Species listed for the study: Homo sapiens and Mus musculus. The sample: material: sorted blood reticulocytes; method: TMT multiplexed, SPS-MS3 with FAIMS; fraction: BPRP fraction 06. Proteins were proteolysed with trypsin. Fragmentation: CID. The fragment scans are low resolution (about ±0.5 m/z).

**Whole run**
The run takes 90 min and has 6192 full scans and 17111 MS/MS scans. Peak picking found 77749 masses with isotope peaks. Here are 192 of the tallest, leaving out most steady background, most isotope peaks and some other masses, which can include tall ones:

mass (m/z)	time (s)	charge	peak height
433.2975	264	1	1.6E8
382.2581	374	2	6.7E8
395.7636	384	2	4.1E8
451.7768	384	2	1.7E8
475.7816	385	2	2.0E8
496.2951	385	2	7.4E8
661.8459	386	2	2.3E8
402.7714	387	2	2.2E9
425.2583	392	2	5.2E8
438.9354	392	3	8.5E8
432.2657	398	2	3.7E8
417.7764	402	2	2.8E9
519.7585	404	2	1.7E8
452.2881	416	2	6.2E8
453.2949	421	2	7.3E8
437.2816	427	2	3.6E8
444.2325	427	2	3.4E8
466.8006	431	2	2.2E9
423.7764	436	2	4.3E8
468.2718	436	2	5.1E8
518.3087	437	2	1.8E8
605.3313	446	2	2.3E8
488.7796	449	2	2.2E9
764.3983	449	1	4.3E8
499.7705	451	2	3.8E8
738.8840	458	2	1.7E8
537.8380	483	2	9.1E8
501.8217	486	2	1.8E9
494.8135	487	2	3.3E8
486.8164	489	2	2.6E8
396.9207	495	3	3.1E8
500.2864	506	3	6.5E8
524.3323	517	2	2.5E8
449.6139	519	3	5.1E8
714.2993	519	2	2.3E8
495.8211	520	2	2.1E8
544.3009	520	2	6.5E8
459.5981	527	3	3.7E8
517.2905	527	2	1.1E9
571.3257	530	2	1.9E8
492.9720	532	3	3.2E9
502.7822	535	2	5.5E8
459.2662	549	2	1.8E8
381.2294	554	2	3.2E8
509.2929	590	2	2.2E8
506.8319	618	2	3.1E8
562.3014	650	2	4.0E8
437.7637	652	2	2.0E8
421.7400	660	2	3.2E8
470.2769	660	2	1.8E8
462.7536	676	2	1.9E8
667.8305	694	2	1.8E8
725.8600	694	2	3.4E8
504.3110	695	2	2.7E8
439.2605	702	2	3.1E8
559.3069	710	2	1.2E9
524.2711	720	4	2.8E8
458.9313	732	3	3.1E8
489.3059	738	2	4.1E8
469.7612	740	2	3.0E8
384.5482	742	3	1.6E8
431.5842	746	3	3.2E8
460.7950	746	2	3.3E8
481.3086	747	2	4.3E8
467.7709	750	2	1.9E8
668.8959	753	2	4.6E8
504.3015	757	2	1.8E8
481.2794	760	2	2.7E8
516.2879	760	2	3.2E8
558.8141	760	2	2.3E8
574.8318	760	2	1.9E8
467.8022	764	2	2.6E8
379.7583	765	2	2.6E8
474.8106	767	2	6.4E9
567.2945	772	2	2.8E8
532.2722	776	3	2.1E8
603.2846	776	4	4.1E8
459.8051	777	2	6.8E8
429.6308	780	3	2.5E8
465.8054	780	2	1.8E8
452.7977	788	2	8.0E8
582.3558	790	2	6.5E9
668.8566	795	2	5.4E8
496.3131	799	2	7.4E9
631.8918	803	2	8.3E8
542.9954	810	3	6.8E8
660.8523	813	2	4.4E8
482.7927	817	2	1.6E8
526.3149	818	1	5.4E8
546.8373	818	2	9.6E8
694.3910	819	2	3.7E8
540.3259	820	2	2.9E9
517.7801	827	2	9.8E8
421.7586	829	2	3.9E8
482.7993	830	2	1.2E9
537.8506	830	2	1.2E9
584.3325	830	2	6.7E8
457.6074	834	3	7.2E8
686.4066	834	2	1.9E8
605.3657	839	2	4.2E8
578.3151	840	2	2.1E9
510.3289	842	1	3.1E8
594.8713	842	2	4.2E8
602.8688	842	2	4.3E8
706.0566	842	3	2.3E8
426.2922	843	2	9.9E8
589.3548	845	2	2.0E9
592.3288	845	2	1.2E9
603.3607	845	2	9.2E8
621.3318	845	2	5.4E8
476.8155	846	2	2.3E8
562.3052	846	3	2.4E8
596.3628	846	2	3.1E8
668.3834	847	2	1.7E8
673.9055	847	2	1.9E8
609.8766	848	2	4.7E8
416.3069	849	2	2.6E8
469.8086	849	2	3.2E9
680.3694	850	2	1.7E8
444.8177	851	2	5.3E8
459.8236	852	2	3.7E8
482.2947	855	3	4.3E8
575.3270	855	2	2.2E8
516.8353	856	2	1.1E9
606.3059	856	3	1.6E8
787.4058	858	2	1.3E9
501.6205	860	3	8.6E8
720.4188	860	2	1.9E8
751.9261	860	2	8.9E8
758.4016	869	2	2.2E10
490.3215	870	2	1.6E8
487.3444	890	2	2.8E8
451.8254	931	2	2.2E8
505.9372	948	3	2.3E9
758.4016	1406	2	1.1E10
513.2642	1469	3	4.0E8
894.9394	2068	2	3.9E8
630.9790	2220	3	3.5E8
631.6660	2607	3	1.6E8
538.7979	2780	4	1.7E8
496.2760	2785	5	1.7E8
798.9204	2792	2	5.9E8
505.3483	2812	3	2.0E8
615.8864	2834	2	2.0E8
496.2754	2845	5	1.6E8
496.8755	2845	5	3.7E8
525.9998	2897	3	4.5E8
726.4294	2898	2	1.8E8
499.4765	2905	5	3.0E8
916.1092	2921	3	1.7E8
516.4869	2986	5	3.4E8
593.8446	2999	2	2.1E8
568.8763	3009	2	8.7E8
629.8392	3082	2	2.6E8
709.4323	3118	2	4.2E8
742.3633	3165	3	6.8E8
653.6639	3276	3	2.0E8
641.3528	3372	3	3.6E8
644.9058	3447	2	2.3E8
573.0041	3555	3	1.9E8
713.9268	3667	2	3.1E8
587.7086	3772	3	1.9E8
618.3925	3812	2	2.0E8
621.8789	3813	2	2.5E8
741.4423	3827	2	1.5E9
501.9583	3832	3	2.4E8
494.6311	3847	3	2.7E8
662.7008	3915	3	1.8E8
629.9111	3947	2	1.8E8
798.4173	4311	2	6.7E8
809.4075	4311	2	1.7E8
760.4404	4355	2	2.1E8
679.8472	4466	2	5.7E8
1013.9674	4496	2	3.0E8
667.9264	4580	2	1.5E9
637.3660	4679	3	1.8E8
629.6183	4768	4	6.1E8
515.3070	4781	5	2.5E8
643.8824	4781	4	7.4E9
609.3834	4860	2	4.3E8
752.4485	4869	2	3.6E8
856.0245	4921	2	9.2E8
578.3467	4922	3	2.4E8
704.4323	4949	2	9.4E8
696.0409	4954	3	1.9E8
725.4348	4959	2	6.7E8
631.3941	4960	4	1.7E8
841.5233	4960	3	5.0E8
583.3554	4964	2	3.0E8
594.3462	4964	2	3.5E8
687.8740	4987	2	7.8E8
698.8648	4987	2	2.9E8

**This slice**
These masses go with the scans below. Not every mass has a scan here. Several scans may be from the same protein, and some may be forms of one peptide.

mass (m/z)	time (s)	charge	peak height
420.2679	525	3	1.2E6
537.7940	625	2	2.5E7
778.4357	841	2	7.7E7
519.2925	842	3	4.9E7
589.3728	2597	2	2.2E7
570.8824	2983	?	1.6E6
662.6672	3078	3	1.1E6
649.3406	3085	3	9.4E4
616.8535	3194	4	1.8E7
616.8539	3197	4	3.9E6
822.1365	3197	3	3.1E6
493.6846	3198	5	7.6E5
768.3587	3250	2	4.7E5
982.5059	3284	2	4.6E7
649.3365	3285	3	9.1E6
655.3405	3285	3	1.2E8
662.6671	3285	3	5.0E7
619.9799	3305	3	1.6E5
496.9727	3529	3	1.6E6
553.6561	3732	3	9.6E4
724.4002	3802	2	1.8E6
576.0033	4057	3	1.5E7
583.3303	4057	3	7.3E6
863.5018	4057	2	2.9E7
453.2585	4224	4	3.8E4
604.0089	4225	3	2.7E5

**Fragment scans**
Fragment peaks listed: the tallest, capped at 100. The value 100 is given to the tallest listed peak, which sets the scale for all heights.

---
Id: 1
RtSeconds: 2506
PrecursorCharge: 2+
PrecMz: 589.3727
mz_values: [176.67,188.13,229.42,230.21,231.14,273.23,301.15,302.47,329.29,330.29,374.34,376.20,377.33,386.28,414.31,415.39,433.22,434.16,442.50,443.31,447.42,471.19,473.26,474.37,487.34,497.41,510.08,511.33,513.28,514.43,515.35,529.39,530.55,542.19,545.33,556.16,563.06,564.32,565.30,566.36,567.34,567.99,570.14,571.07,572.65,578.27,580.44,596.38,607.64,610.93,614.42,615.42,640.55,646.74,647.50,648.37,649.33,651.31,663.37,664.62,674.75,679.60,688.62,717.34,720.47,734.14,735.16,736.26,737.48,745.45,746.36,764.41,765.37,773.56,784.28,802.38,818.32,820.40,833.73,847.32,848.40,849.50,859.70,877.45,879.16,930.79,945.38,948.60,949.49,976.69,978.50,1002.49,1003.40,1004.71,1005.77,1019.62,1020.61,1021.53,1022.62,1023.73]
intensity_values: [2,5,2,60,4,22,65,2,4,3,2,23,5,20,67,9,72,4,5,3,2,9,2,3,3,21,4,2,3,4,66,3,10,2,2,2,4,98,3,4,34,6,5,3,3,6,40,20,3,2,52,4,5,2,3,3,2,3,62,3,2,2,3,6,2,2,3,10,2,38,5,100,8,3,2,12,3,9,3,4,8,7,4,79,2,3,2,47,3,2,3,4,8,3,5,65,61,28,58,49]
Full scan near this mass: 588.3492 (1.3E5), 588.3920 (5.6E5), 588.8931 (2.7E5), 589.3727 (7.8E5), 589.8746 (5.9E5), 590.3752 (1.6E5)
Best candidate: (+229.16)-ALTVMGK(+229.16) (0.99)
Source protein: Band 3 anion transport protein (Slc4a1, P04919)
Fragment matches: y1 at 376.20 | y2 at 433.22 | y3 at 564.32 | y4 at 663.37 | y5 at 764.41 | y6 at 877.45 | b1 at 301.15 | b2 at 414.31 | b3 at 515.35 | b4 at 614.42 | b5 at 745.45 | b6 at 802.38 | b3-H2O at 497.41 | b4-H2O at 596.38 | a1 at 273.23 | a2 at 386.28 | a3 at 487.34 | parent-H2O++ at 580.44 | y1 isotope at 377.33 | b2 isotope at 415.39 | y2 isotope at 434.16 | y3 isotope at 565.30 | b4 isotope at 615.42 | y5 isotope at 765.37

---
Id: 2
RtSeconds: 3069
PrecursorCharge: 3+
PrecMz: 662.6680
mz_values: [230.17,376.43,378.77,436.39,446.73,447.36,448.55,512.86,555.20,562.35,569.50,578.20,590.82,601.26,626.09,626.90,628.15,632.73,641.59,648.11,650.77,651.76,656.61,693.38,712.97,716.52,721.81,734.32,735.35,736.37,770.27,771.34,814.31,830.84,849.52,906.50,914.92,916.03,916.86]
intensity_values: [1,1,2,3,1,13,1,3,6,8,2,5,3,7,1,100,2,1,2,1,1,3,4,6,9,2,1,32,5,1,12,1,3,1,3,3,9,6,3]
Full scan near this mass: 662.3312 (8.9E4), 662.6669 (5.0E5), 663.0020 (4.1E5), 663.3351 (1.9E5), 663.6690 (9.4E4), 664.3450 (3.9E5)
Best candidate: unknown

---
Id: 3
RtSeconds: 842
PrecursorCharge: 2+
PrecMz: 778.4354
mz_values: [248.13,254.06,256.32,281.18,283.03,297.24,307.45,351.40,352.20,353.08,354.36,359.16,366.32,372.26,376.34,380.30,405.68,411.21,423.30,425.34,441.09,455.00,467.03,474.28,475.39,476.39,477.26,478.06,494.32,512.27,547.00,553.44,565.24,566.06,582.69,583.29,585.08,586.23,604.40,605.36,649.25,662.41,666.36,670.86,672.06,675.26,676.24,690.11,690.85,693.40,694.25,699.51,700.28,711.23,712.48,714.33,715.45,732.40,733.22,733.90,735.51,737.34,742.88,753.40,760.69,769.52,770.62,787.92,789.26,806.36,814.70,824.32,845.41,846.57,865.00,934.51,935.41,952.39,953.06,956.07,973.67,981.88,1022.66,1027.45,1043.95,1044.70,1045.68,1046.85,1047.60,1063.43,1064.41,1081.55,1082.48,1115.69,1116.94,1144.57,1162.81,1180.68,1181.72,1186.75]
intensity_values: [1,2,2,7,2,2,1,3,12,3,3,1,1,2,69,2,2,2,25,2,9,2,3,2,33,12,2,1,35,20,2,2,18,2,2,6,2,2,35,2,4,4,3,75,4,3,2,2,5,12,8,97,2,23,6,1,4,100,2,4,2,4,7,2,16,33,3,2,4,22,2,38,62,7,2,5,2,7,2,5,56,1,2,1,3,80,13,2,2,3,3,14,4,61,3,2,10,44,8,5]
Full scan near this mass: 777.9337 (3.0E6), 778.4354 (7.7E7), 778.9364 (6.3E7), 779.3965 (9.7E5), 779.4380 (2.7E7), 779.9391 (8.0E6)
Best candidate: ASGPGAAAQIQEVK(+229.16) (0.99)
Source protein: Band 3 anion transport protein (Slc4a1, P04919)
Fragment matches: y1 at 376.34 | y2 at 475.39 | y3 at 604.40 | y4 at 732.40 | y5 at 845.41 | y6 at 973.67 | y7 at 1044.70 | y8 at 1115.69 | y9 at 1186.75 | y11++ at 670.86 | y12++ at 699.51 | b6 at 441.09 | b7 at 512.27 | b8 at 583.29 | b9 at 711.23 | b10 at 824.32 | b12 at 1081.55 | b13 at 1180.68 | y4-NH3 at 715.45 | b5-H2O at 352.20 | b6-H2O at 423.30 | b7-H2O at 494.32 | b8-H2O at 565.24 | b9-H2O at 693.40 | b10-H2O at 806.36 | b11-H2O at 934.51 | parent-H2O++ at 769.52 | b5-H2O isotope at 353.08 | y2 isotope at 476.39 | b8-H2O isotope at 566.06 | y3 isotope at 605.36 | y4 isotope at 733.22 | y5 isotope at 846.57 | y7 isotope at 1045.68 | b12 isotope at 1082.48 | b13 isotope at 1181.72

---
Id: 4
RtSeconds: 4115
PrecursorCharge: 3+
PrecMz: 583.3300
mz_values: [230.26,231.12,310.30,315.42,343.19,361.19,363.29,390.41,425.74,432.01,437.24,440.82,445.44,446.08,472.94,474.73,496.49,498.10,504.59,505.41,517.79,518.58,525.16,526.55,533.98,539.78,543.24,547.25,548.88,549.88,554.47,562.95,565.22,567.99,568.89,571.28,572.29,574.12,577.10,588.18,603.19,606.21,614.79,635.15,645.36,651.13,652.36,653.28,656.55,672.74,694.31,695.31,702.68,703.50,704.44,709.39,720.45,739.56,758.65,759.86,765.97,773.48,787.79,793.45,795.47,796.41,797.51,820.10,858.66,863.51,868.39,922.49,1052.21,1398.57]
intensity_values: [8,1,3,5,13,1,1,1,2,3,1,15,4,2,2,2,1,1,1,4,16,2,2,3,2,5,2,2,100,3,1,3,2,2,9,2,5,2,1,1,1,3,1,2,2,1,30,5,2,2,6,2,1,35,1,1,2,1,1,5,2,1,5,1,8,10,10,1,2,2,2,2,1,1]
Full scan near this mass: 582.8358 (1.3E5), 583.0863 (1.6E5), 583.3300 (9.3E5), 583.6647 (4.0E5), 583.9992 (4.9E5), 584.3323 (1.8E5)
Best candidate: none found

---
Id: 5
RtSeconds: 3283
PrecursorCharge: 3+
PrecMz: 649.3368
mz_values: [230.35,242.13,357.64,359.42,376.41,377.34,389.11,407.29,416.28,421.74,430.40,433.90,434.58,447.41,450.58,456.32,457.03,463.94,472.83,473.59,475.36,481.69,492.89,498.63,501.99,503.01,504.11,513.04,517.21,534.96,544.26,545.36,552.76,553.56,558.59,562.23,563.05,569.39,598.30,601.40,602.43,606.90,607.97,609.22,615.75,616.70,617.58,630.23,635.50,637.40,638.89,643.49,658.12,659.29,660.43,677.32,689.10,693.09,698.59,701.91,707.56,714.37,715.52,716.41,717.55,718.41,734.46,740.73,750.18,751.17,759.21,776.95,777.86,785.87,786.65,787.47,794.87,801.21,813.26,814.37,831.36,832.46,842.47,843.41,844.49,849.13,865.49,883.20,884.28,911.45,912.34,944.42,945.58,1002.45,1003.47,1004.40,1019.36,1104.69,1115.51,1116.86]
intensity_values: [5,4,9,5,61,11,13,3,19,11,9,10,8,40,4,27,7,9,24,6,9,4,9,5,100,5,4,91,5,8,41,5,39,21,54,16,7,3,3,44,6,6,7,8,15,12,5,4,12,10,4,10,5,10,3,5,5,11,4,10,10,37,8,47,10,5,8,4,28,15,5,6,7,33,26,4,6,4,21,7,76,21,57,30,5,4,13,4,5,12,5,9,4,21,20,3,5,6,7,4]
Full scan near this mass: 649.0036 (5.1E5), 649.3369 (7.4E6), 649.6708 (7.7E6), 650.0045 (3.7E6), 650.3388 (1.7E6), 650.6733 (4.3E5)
Best candidate: unassigned

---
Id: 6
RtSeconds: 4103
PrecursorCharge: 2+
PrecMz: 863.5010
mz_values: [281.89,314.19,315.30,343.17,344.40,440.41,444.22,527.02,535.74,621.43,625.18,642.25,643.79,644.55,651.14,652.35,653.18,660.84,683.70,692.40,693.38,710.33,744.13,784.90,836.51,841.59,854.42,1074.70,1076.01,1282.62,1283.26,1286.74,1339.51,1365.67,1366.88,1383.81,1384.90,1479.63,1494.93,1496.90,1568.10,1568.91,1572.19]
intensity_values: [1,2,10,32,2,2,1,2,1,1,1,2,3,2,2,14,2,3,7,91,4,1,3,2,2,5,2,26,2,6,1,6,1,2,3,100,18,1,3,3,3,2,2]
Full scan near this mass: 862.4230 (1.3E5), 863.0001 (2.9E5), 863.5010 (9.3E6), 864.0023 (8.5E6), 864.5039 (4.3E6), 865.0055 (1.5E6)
Best candidate: (+229.16)-IPPDSETTLVLVGR (0.90)
Source protein: Band 3 anion transport protein (Slc4a1, P04919)
Fragment matches: y10 at 1074.70 | y12 at 1286.74 | y12++ at 643.79 | y13 at 1383.81 | y13++ at 692.40 | b1 at 343.17 | b2 at 440.41 | b4 at 652.35 | b10 at 1282.62 | b12 at 1494.93 | y8-NH3 at 841.59 | y13-NH3 at 1366.88 | a1 at 315.30 | parent-H2O++ at 854.42 | b4 isotope at 653.18 | y13 isotope at 1384.90

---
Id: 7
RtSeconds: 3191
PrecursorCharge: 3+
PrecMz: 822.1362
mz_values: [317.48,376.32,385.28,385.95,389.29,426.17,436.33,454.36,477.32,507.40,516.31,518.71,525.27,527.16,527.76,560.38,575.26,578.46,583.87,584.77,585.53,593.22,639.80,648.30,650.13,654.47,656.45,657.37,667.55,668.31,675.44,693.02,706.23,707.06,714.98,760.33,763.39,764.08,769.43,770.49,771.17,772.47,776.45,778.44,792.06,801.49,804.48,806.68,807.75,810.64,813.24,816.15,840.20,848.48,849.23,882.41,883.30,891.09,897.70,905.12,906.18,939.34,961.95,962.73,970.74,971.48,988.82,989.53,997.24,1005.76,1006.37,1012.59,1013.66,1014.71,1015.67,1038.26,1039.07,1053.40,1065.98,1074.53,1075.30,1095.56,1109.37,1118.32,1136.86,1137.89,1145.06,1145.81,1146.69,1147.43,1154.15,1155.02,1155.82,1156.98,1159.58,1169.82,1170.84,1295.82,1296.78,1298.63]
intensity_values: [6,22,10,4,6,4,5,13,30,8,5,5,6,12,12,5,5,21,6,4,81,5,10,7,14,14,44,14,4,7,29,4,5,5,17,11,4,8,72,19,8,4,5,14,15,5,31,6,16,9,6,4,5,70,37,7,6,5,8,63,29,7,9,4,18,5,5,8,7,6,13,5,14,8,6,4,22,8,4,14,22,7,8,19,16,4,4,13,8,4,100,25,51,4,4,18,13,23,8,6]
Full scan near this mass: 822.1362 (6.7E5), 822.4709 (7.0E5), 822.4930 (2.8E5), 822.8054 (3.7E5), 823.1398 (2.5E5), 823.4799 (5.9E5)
Best candidate: (+229.16)-SHAEDLGNLEGVK(+229.16)PAVLTR (0.99)
Source protein: Band 3 anion transport protein (Slc4a1, P04919)
Fragment matches: y3 at 389.29 | y6 at 656.45 | y7 at 1013.66 | y9 at 1169.82 | y9++ at 585.53 | y10++ at 650.13 | y13++ at 792.06 | y14++ at 848.48 | y16++ at 970.74 | y17++ at 1006.37 | y18++ at 1074.53 | b2 at 454.36 | b3 at 525.27 | b4 at 654.47 | b5 at 769.43 | b6 at 882.41 | b9++ at 583.87 | b10 at 1295.82 | b13++ at 905.12 | b15++ at 989.53 | b16++ at 1039.07 | b18++ at 1145.81 | b2-H2O at 436.33 | b18-H2O++ at 1136.86 | b3-H2O or y7++ at 507.40 | y6 isotope at 657.37 | b5 isotope at 770.49 | y7 isotope at 1014.71 | y9 isotope at 1170.84 | b10 isotope at 1296.78

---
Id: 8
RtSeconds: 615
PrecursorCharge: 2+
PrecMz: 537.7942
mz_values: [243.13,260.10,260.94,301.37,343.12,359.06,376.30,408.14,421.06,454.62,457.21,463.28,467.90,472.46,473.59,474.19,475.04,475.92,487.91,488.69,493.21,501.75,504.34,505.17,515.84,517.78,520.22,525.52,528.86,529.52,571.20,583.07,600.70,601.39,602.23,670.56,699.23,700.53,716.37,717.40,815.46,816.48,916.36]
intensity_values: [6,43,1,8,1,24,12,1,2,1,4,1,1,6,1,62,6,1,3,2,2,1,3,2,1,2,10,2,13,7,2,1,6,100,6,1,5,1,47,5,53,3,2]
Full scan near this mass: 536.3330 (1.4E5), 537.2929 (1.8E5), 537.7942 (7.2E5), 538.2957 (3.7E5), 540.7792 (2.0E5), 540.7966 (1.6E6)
Best candidate: MQVDPQK(+229.16) (0.99)
Source protein: Solute carrier family 25 member 3 (Slc25a3, Q8VEM8)
Fragment matches: y1 at 376.30 | y2 at 504.34 | y3 at 601.39 | y4 at 716.37 | y5 at 815.46 | y6++ at 472.46 | b2 at 260.10 | b4 at 474.19 | b6 at 699.23 | b2-NH3 at 243.13 | b4-NH3 at 457.21 | b3 or y4++ at 359.06 | parent-H2O++ at 528.86 | b4 isotope at 475.04 | y3 isotope at 602.23 | y4 isotope at 717.40 | y5 isotope at 816.48

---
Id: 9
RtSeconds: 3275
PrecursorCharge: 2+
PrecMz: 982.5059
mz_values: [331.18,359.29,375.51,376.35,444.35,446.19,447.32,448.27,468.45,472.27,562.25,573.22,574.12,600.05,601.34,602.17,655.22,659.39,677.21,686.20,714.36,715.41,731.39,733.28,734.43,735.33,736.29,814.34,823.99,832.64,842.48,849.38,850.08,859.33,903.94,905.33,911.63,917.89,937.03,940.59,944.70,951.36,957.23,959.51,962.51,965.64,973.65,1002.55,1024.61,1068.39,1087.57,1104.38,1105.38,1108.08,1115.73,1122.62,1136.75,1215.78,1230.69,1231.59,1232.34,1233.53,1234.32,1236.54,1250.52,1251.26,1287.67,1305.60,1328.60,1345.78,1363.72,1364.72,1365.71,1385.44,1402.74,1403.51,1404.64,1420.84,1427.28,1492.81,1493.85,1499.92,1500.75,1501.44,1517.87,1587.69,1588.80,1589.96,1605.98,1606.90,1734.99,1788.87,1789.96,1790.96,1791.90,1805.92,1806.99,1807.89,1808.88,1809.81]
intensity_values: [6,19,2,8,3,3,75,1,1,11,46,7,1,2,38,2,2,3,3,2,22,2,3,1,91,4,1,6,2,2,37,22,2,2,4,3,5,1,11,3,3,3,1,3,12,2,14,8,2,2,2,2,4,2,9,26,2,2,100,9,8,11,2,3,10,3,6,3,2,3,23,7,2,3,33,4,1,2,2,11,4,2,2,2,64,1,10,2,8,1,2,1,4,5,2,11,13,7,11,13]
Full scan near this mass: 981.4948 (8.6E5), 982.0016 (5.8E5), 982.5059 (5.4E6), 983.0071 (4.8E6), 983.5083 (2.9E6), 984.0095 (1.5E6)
Best candidate: (+229.16)-ELELQC(+57.02)LDGDDAK(+229.16) (0.99)
Source protein: Band 3 anion transport protein (Slc4a1, P04919)
Fragment matches: y1 at 376.35 | y2 at 447.32 | y5 at 734.43 | y6 at 849.38 | y7 at 962.51 | y8 at 1122.62 | y9 at 1250.52 | y10 at 1363.72 | y11 at 1492.81 | y12 at 1605.98 | b1 at 359.29 | b2 at 472.27 | b3 at 601.34 | b4 at 714.36 | b5 at 842.48 | b6 at 1002.55 | b7 at 1115.73 | b8 at 1230.69 | b9 at 1287.67 | b10 at 1402.74 | b11 at 1517.87 | b12 at 1588.80 | y4-H2O at 659.39 | y9-NH3 at 1233.53 | y10-H2O at 1345.78 | b11-NH3 at 1500.75 | a1 at 331.18 | a2 at 444.35 | a3 at 573.22 | y3 or y8++ at 562.25 | parent-H2O++ at 973.65 | y2 isotope at 448.27 | b3 isotope at 602.17 | b4 isotope at 715.41 | y5 isotope at 735.33 | b8 isotope at 1231.59 | y10 isotope at 1364.72 | y11 isotope at 1493.85 | b12 isotope at 1589.96 | y12 isotope at 1606.90

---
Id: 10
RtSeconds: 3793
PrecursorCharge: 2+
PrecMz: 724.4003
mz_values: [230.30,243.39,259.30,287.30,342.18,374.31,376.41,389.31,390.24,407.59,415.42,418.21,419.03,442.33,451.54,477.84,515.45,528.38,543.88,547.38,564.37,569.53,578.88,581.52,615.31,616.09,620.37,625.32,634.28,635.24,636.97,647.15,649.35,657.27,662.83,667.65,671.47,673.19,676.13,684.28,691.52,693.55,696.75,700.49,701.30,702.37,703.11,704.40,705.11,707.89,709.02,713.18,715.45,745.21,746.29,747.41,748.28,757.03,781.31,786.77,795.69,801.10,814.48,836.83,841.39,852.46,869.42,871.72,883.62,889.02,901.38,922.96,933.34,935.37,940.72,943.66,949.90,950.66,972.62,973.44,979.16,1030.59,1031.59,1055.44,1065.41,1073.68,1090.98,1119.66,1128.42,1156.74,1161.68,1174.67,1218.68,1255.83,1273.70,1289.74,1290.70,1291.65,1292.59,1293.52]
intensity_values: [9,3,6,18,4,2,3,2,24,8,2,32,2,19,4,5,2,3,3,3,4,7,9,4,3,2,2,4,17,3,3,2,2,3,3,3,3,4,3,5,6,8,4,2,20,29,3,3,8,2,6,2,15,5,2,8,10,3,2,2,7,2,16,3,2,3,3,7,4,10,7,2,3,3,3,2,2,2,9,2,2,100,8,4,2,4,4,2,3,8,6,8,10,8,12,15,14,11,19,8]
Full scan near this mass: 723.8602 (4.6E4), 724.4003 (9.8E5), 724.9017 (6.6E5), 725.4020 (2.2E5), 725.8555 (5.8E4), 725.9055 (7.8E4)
Best candidate: (+229.16)-GMPWLSATTVR (0.99)
Source protein: Band 3 anion transport protein (Slc4a1, P04919)
Fragment matches: y5 at 547.38 | y6 at 634.28 | y7 at 747.41 | y9 at 1030.59 | y10 at 1161.68 | b1 at 287.30 | b2 at 418.21 | b4 at 701.30 | b5 at 814.48 | b7 at 972.62 | b8 at 1073.68 | b9 at 1174.67 | b10 at 1273.70 | a1 at 259.30 | a2 at 390.24 | parent-H2O++ at 715.45 | b2 isotope at 419.03 | y6 isotope at 635.24 | b7 isotope at 973.44 | y9 isotope at 1031.59

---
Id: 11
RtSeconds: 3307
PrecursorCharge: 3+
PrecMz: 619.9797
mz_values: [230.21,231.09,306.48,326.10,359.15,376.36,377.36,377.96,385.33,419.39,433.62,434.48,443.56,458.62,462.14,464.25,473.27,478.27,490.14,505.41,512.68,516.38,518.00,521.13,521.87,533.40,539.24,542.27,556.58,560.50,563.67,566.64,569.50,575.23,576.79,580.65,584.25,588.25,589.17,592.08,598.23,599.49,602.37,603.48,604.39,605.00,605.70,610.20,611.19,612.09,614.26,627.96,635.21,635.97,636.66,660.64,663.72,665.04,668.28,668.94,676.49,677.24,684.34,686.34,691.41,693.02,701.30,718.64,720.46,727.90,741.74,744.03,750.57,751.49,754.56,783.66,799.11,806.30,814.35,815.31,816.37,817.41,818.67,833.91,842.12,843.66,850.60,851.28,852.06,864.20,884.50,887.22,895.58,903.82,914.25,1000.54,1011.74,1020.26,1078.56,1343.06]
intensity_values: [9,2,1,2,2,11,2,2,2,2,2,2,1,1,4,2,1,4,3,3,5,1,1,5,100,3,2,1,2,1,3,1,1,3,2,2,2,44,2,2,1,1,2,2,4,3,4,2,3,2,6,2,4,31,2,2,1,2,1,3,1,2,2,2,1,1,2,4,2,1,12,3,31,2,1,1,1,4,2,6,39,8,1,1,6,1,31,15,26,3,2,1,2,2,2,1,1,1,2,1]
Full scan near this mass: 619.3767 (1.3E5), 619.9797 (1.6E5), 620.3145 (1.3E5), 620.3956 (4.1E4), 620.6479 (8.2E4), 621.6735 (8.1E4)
Best candidate: (+229.16)-ENDLDSWELEK(+229.16), carrying a sodium ion in place of a proton (+21.982 Da) at an undetermined site (0.90)
Source protein: C2 domain-containing protein 2 (C2cd2, E9Q3C1)
Fragment matches: y1 at 376.36 | y2 at 505.41 | y5++ at 478.27 | y6++ at 521.87 | y8++ at 635.97 | y10++ at 750.57 | b1 at 359.15 | b3 at 588.25 | b5 at 816.37 | b9++ at 677.24 | b10++ or y10-H2O++ at 741.74 | parent-H2O+++ at 614.26 | y1 isotope at 377.36 | b3 isotope at 589.17 | b5 isotope at 817.41

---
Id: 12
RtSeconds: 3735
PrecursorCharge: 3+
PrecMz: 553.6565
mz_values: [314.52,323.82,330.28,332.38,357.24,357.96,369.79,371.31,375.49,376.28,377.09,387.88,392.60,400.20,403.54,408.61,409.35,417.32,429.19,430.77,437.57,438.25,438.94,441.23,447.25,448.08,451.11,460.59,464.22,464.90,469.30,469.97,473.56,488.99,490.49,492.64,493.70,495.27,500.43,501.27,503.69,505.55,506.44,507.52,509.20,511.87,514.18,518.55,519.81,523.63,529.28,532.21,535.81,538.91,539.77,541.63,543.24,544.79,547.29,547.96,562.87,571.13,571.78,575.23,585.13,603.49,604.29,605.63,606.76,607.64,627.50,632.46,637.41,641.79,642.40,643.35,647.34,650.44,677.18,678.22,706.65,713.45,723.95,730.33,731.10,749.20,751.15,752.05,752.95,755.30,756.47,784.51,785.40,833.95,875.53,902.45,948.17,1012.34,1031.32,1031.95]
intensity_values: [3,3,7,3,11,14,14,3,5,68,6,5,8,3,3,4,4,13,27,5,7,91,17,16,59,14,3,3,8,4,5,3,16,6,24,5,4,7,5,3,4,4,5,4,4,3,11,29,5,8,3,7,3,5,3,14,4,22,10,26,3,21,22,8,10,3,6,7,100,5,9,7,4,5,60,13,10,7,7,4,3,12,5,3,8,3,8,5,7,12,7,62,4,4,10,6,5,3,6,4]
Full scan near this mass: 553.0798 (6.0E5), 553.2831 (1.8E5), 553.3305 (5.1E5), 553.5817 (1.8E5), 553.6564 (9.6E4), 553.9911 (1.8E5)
Best candidate: (+229.16)-ADIALAPMEAAK(+229.16) (0.99)
Source protein: Solute carrier family 25 member 3 (Slc25a3, Q8VEM8)
Fragment matches: y1 at 376.28 | y2 at 447.25 | y4 at 647.34 | y6 at 875.53 | y6++ at 438.25 | b3 at 529.28 | b5 at 713.45 | b6 at 784.51 | b7++ at 441.23 | b9++ at 571.78 | b10++ at 606.76 | b11++ at 642.40 | parent-H2O+++ at 547.96 | y1 isotope at 377.09 | y2 isotope at 448.08 | b6 isotope at 785.40

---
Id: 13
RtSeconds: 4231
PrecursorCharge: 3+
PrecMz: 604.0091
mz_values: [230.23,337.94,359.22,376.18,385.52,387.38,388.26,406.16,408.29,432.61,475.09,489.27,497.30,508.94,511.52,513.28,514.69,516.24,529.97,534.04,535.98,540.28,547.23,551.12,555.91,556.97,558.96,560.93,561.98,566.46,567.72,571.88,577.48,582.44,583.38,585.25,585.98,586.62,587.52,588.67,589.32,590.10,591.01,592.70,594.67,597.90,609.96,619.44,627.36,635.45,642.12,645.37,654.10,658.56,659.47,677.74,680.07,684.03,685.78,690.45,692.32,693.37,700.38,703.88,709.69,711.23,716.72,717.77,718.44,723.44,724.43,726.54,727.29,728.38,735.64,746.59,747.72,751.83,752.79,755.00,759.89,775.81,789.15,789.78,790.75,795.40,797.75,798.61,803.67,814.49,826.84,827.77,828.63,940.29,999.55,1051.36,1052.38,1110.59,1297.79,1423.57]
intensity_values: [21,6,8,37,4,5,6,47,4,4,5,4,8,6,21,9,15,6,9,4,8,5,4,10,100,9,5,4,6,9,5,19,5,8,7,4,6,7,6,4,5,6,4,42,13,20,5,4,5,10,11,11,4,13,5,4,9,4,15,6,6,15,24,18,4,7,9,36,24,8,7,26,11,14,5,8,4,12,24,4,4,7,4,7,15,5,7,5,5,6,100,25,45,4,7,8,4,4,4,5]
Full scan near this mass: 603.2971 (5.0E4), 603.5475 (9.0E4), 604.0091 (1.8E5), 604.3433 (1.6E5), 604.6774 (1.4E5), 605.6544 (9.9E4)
Best candidate: (+229.16)-EVLEGLEYLHK(+229.16) with a sodium ion in place of a proton (+21.982 Da); the site is not settled (0.90)
Source protein: Serine/threonine-protein kinase OSR1 (Oxsr1, Q6P9R2)
Fragment matches: y1 at 376.18 | y2 at 513.28 | y7 at 1110.59 | y7++ at 555.91 | y10++ at 726.54 | b4 at 700.38 | b7++ at 511.52 | b8++ at 592.70 | b9 at 1297.79 | b10++ at 717.77

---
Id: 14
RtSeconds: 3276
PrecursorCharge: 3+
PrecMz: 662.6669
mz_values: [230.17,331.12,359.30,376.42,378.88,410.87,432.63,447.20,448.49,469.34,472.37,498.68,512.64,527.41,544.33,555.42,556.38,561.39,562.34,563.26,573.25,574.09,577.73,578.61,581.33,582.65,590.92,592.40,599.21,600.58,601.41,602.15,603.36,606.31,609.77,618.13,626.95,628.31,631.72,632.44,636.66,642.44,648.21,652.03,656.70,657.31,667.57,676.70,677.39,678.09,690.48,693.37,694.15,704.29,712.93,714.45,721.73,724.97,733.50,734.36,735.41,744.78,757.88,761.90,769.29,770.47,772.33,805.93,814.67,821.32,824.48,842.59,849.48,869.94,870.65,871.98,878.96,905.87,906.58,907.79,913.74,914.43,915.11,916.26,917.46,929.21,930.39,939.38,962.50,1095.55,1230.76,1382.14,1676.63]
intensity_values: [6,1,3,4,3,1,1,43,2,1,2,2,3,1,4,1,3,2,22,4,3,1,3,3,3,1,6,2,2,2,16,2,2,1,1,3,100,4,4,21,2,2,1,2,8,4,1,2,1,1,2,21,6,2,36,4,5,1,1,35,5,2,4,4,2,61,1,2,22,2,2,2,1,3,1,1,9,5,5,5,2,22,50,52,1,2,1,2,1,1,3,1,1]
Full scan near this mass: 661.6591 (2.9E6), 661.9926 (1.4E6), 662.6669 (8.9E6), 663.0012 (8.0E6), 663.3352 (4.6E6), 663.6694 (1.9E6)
Best candidate: no peptide assigned

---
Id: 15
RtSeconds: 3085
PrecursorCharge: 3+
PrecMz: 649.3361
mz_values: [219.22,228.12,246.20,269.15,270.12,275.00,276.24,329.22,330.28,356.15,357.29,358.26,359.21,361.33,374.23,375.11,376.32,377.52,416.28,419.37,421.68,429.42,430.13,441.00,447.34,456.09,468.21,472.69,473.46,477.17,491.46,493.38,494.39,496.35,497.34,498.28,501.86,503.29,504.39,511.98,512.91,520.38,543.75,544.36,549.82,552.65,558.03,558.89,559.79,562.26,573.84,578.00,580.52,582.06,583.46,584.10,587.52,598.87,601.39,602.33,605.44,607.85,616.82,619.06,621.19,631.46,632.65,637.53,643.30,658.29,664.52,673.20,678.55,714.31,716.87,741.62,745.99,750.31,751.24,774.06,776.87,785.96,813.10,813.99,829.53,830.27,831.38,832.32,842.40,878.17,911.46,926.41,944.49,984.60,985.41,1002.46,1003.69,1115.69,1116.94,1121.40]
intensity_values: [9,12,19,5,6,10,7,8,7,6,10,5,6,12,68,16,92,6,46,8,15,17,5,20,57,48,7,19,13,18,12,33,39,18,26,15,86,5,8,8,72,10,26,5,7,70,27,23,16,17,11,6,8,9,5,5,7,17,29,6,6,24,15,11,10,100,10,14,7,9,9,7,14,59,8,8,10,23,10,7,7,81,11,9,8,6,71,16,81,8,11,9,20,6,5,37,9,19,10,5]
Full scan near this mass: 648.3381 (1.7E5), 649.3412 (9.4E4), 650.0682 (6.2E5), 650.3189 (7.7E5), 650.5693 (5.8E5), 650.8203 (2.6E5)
Relative to scan 9, this peptide measures about 18.01 Da lighter. Recurring here: that scan's b3, b4, b5, b6, b7, y1 and y2. Shifted by that mass: scan 9's y6 to 831.38, y7 to 944.49.
Best candidate: (+229.16)-ELELQC(+57.02)LDGD(-18.01)DAK(+229.16) (0.55); alternatively (+229.16)-ELELQC(+57.02)LD(-18.01)GDDAK(+229.16) (0.25); alternatively (+229.16)-ELELQC(+57.02)LDGDD(-18.01)AK(+229.16) (0.10)
Source protein: Band 3 anion transport protein (Slc4a1, P04919)
Fragment matches, taking the likeliest candidate: y1 at 376.32 | y2 at 447.34 | y3 at 562.26 | y6 at 831.38 | y6++ at 416.28 | y7 at 944.49 | y7++ at 472.69 | y8++ at 552.65 | y9++ at 616.82 | b3 at 601.39 | b4 at 714.31 | b5 at 842.40 | b6 at 1002.46 | b6++ at 501.86 | b7 at 1115.69 | b11++ at 750.31 | b12++ at 785.96 | b3-H2O at 583.46 | b12-H2O++ at 776.87 | y1 isotope at 377.52 | b3 isotope at 602.33 | y6 isotope at 832.32

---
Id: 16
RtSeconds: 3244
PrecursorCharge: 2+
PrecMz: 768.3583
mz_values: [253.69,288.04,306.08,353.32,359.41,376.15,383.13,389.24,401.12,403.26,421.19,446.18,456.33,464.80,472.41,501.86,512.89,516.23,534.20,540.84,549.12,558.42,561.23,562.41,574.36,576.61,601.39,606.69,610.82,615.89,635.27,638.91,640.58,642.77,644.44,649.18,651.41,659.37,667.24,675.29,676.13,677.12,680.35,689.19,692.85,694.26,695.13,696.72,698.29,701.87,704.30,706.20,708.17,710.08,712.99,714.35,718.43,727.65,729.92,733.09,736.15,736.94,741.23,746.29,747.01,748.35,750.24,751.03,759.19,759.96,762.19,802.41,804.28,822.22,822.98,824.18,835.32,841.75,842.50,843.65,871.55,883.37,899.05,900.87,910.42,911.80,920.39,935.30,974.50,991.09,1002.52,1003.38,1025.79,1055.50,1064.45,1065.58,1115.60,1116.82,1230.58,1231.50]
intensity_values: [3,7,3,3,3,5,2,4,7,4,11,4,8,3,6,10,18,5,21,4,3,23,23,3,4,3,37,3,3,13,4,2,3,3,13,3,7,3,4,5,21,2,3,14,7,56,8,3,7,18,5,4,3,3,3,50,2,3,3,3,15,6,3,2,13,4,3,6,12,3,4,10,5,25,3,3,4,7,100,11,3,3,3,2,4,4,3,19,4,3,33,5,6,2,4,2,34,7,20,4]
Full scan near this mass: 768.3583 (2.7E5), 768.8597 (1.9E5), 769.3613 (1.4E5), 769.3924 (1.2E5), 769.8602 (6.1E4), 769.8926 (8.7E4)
Relative to scan 9, this peptide measures about 428.30 Da lighter. Recurring here: that scan's b2, b3, b4, b5, b6, b7 and b8. Moved by the same mass: that scan's y5 to 306.08 (y3 here), y6 to 421.19 (y4 here), y7 to 534.20 (y5 here), y8 to 694.26 (y6 here), y9 to 822.22 (y7 here).
Best candidate: (+229.16)-ELELQC(+57.02)LDGDD (0.99)
Source protein: Band 3 anion transport protein (Slc4a1, P04919)
Fragment matches: y3 at 306.08 | y4 at 421.19 | y5 at 534.20 | y6 at 694.26 | y7 at 822.22 | y8 at 935.30 | y9 at 1064.45 | b2 at 472.41 | b3 at 601.39 | b4 at 714.35 | b5 at 842.50 | b6 at 1002.52 | b7 at 1115.60 | b8 at 1230.58 | y5-H2O at 516.23 | y6-H2O at 676.13 | y7-H2O at 804.28 | parent-H2O++ at 759.19 | y6-H2O isotope at 677.12 | y6 isotope at 695.13 | b5 isotope at 843.65 | b6 isotope at 1003.38 | y9 isotope at 1065.58 | b8 isotope at 1231.50

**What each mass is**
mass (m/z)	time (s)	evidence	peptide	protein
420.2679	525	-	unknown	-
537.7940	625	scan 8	MQVDPQK(+229.16)	Slc25a3
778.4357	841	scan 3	ASGPGAAAQIQEVK(+229.16)	Slc4a1
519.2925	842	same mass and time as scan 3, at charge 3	ASGPGAAAQIQEVK(+229.16)	Slc4a1
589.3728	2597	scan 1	(+229.16)-ALTVMGK(+229.16)	Slc4a1
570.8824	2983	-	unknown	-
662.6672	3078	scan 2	unknown	-
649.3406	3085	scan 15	(+229.16)-ELELQC(+57.02)LDGD(-18.01)DAK(+229.16) (site uncertain)	Slc4a1
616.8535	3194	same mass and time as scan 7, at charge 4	(+229.16)-SHAEDLGNLEGVK(+229.16)PAVLTR	Slc4a1
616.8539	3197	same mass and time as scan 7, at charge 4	(+229.16)-SHAEDLGNLEGVK(+229.16)PAVLTR	Slc4a1
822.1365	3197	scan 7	(+229.16)-SHAEDLGNLEGVK(+229.16)PAVLTR	Slc4a1
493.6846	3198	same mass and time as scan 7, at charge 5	(+229.16)-SHAEDLGNLEGVK(+229.16)PAVLTR	Slc4a1
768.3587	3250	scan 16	(+229.16)-ELELQC(+57.02)LDGDD	Slc4a1
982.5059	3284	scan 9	(+229.16)-ELELQC(+57.02)LDGDDAK(+229.16)	Slc4a1
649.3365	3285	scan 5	unknown	-
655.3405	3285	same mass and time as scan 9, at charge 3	(+229.16)-ELELQC(+57.02)LDGDDAK(+229.16)	Slc4a1
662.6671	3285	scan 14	unknown	-
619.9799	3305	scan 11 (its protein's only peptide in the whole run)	(+229.16)-ENDLDSWELEK(+229.16) with a sodium ion in place of a proton (+21.982 Da); the site is not settled	C2cd2 (rests on one peptide)
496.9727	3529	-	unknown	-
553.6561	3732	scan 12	(+229.16)-ADIALAPMEAAK(+229.16)	Slc25a3
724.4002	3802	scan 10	(+229.16)-GMPWLSATTVR	Slc4a1
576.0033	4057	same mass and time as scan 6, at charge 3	(+229.16)-IPPDSETTLVLVGR	Slc4a1
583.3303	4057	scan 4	unknown	-
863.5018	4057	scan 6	(+229.16)-IPPDSETTLVLVGR	Slc4a1
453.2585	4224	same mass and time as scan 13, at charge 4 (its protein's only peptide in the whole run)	(+229.16)-EVLEGLEYLHK(+229.16) plus a sodium ion in place of a proton (+21.982 Da), site not determined	Oxsr1 (rests on one peptide)
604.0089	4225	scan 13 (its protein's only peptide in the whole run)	(+229.16)-EVLEGLEYLHK(+229.16) plus a sodium ion in place of a proton (+21.982 Da), site not determined	Oxsr1 (rests on one peptide)

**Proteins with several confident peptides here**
- Scans 1, 3, 6, 7, 9, 10, 15 and 16: 7 peptides of Band 3 anion transport protein (Slc4a1, P04919). These scans cover residues 176-194, 233-246, 738-748, 755-775 and 898-910 of its 929 residues.
- Scans 8 and 12: 2 peptides of Solute carrier family 25 member 3 (Slc25a3, Q8VEM8). These scans cover residues 88-94 and 171-182 of its 357 residues.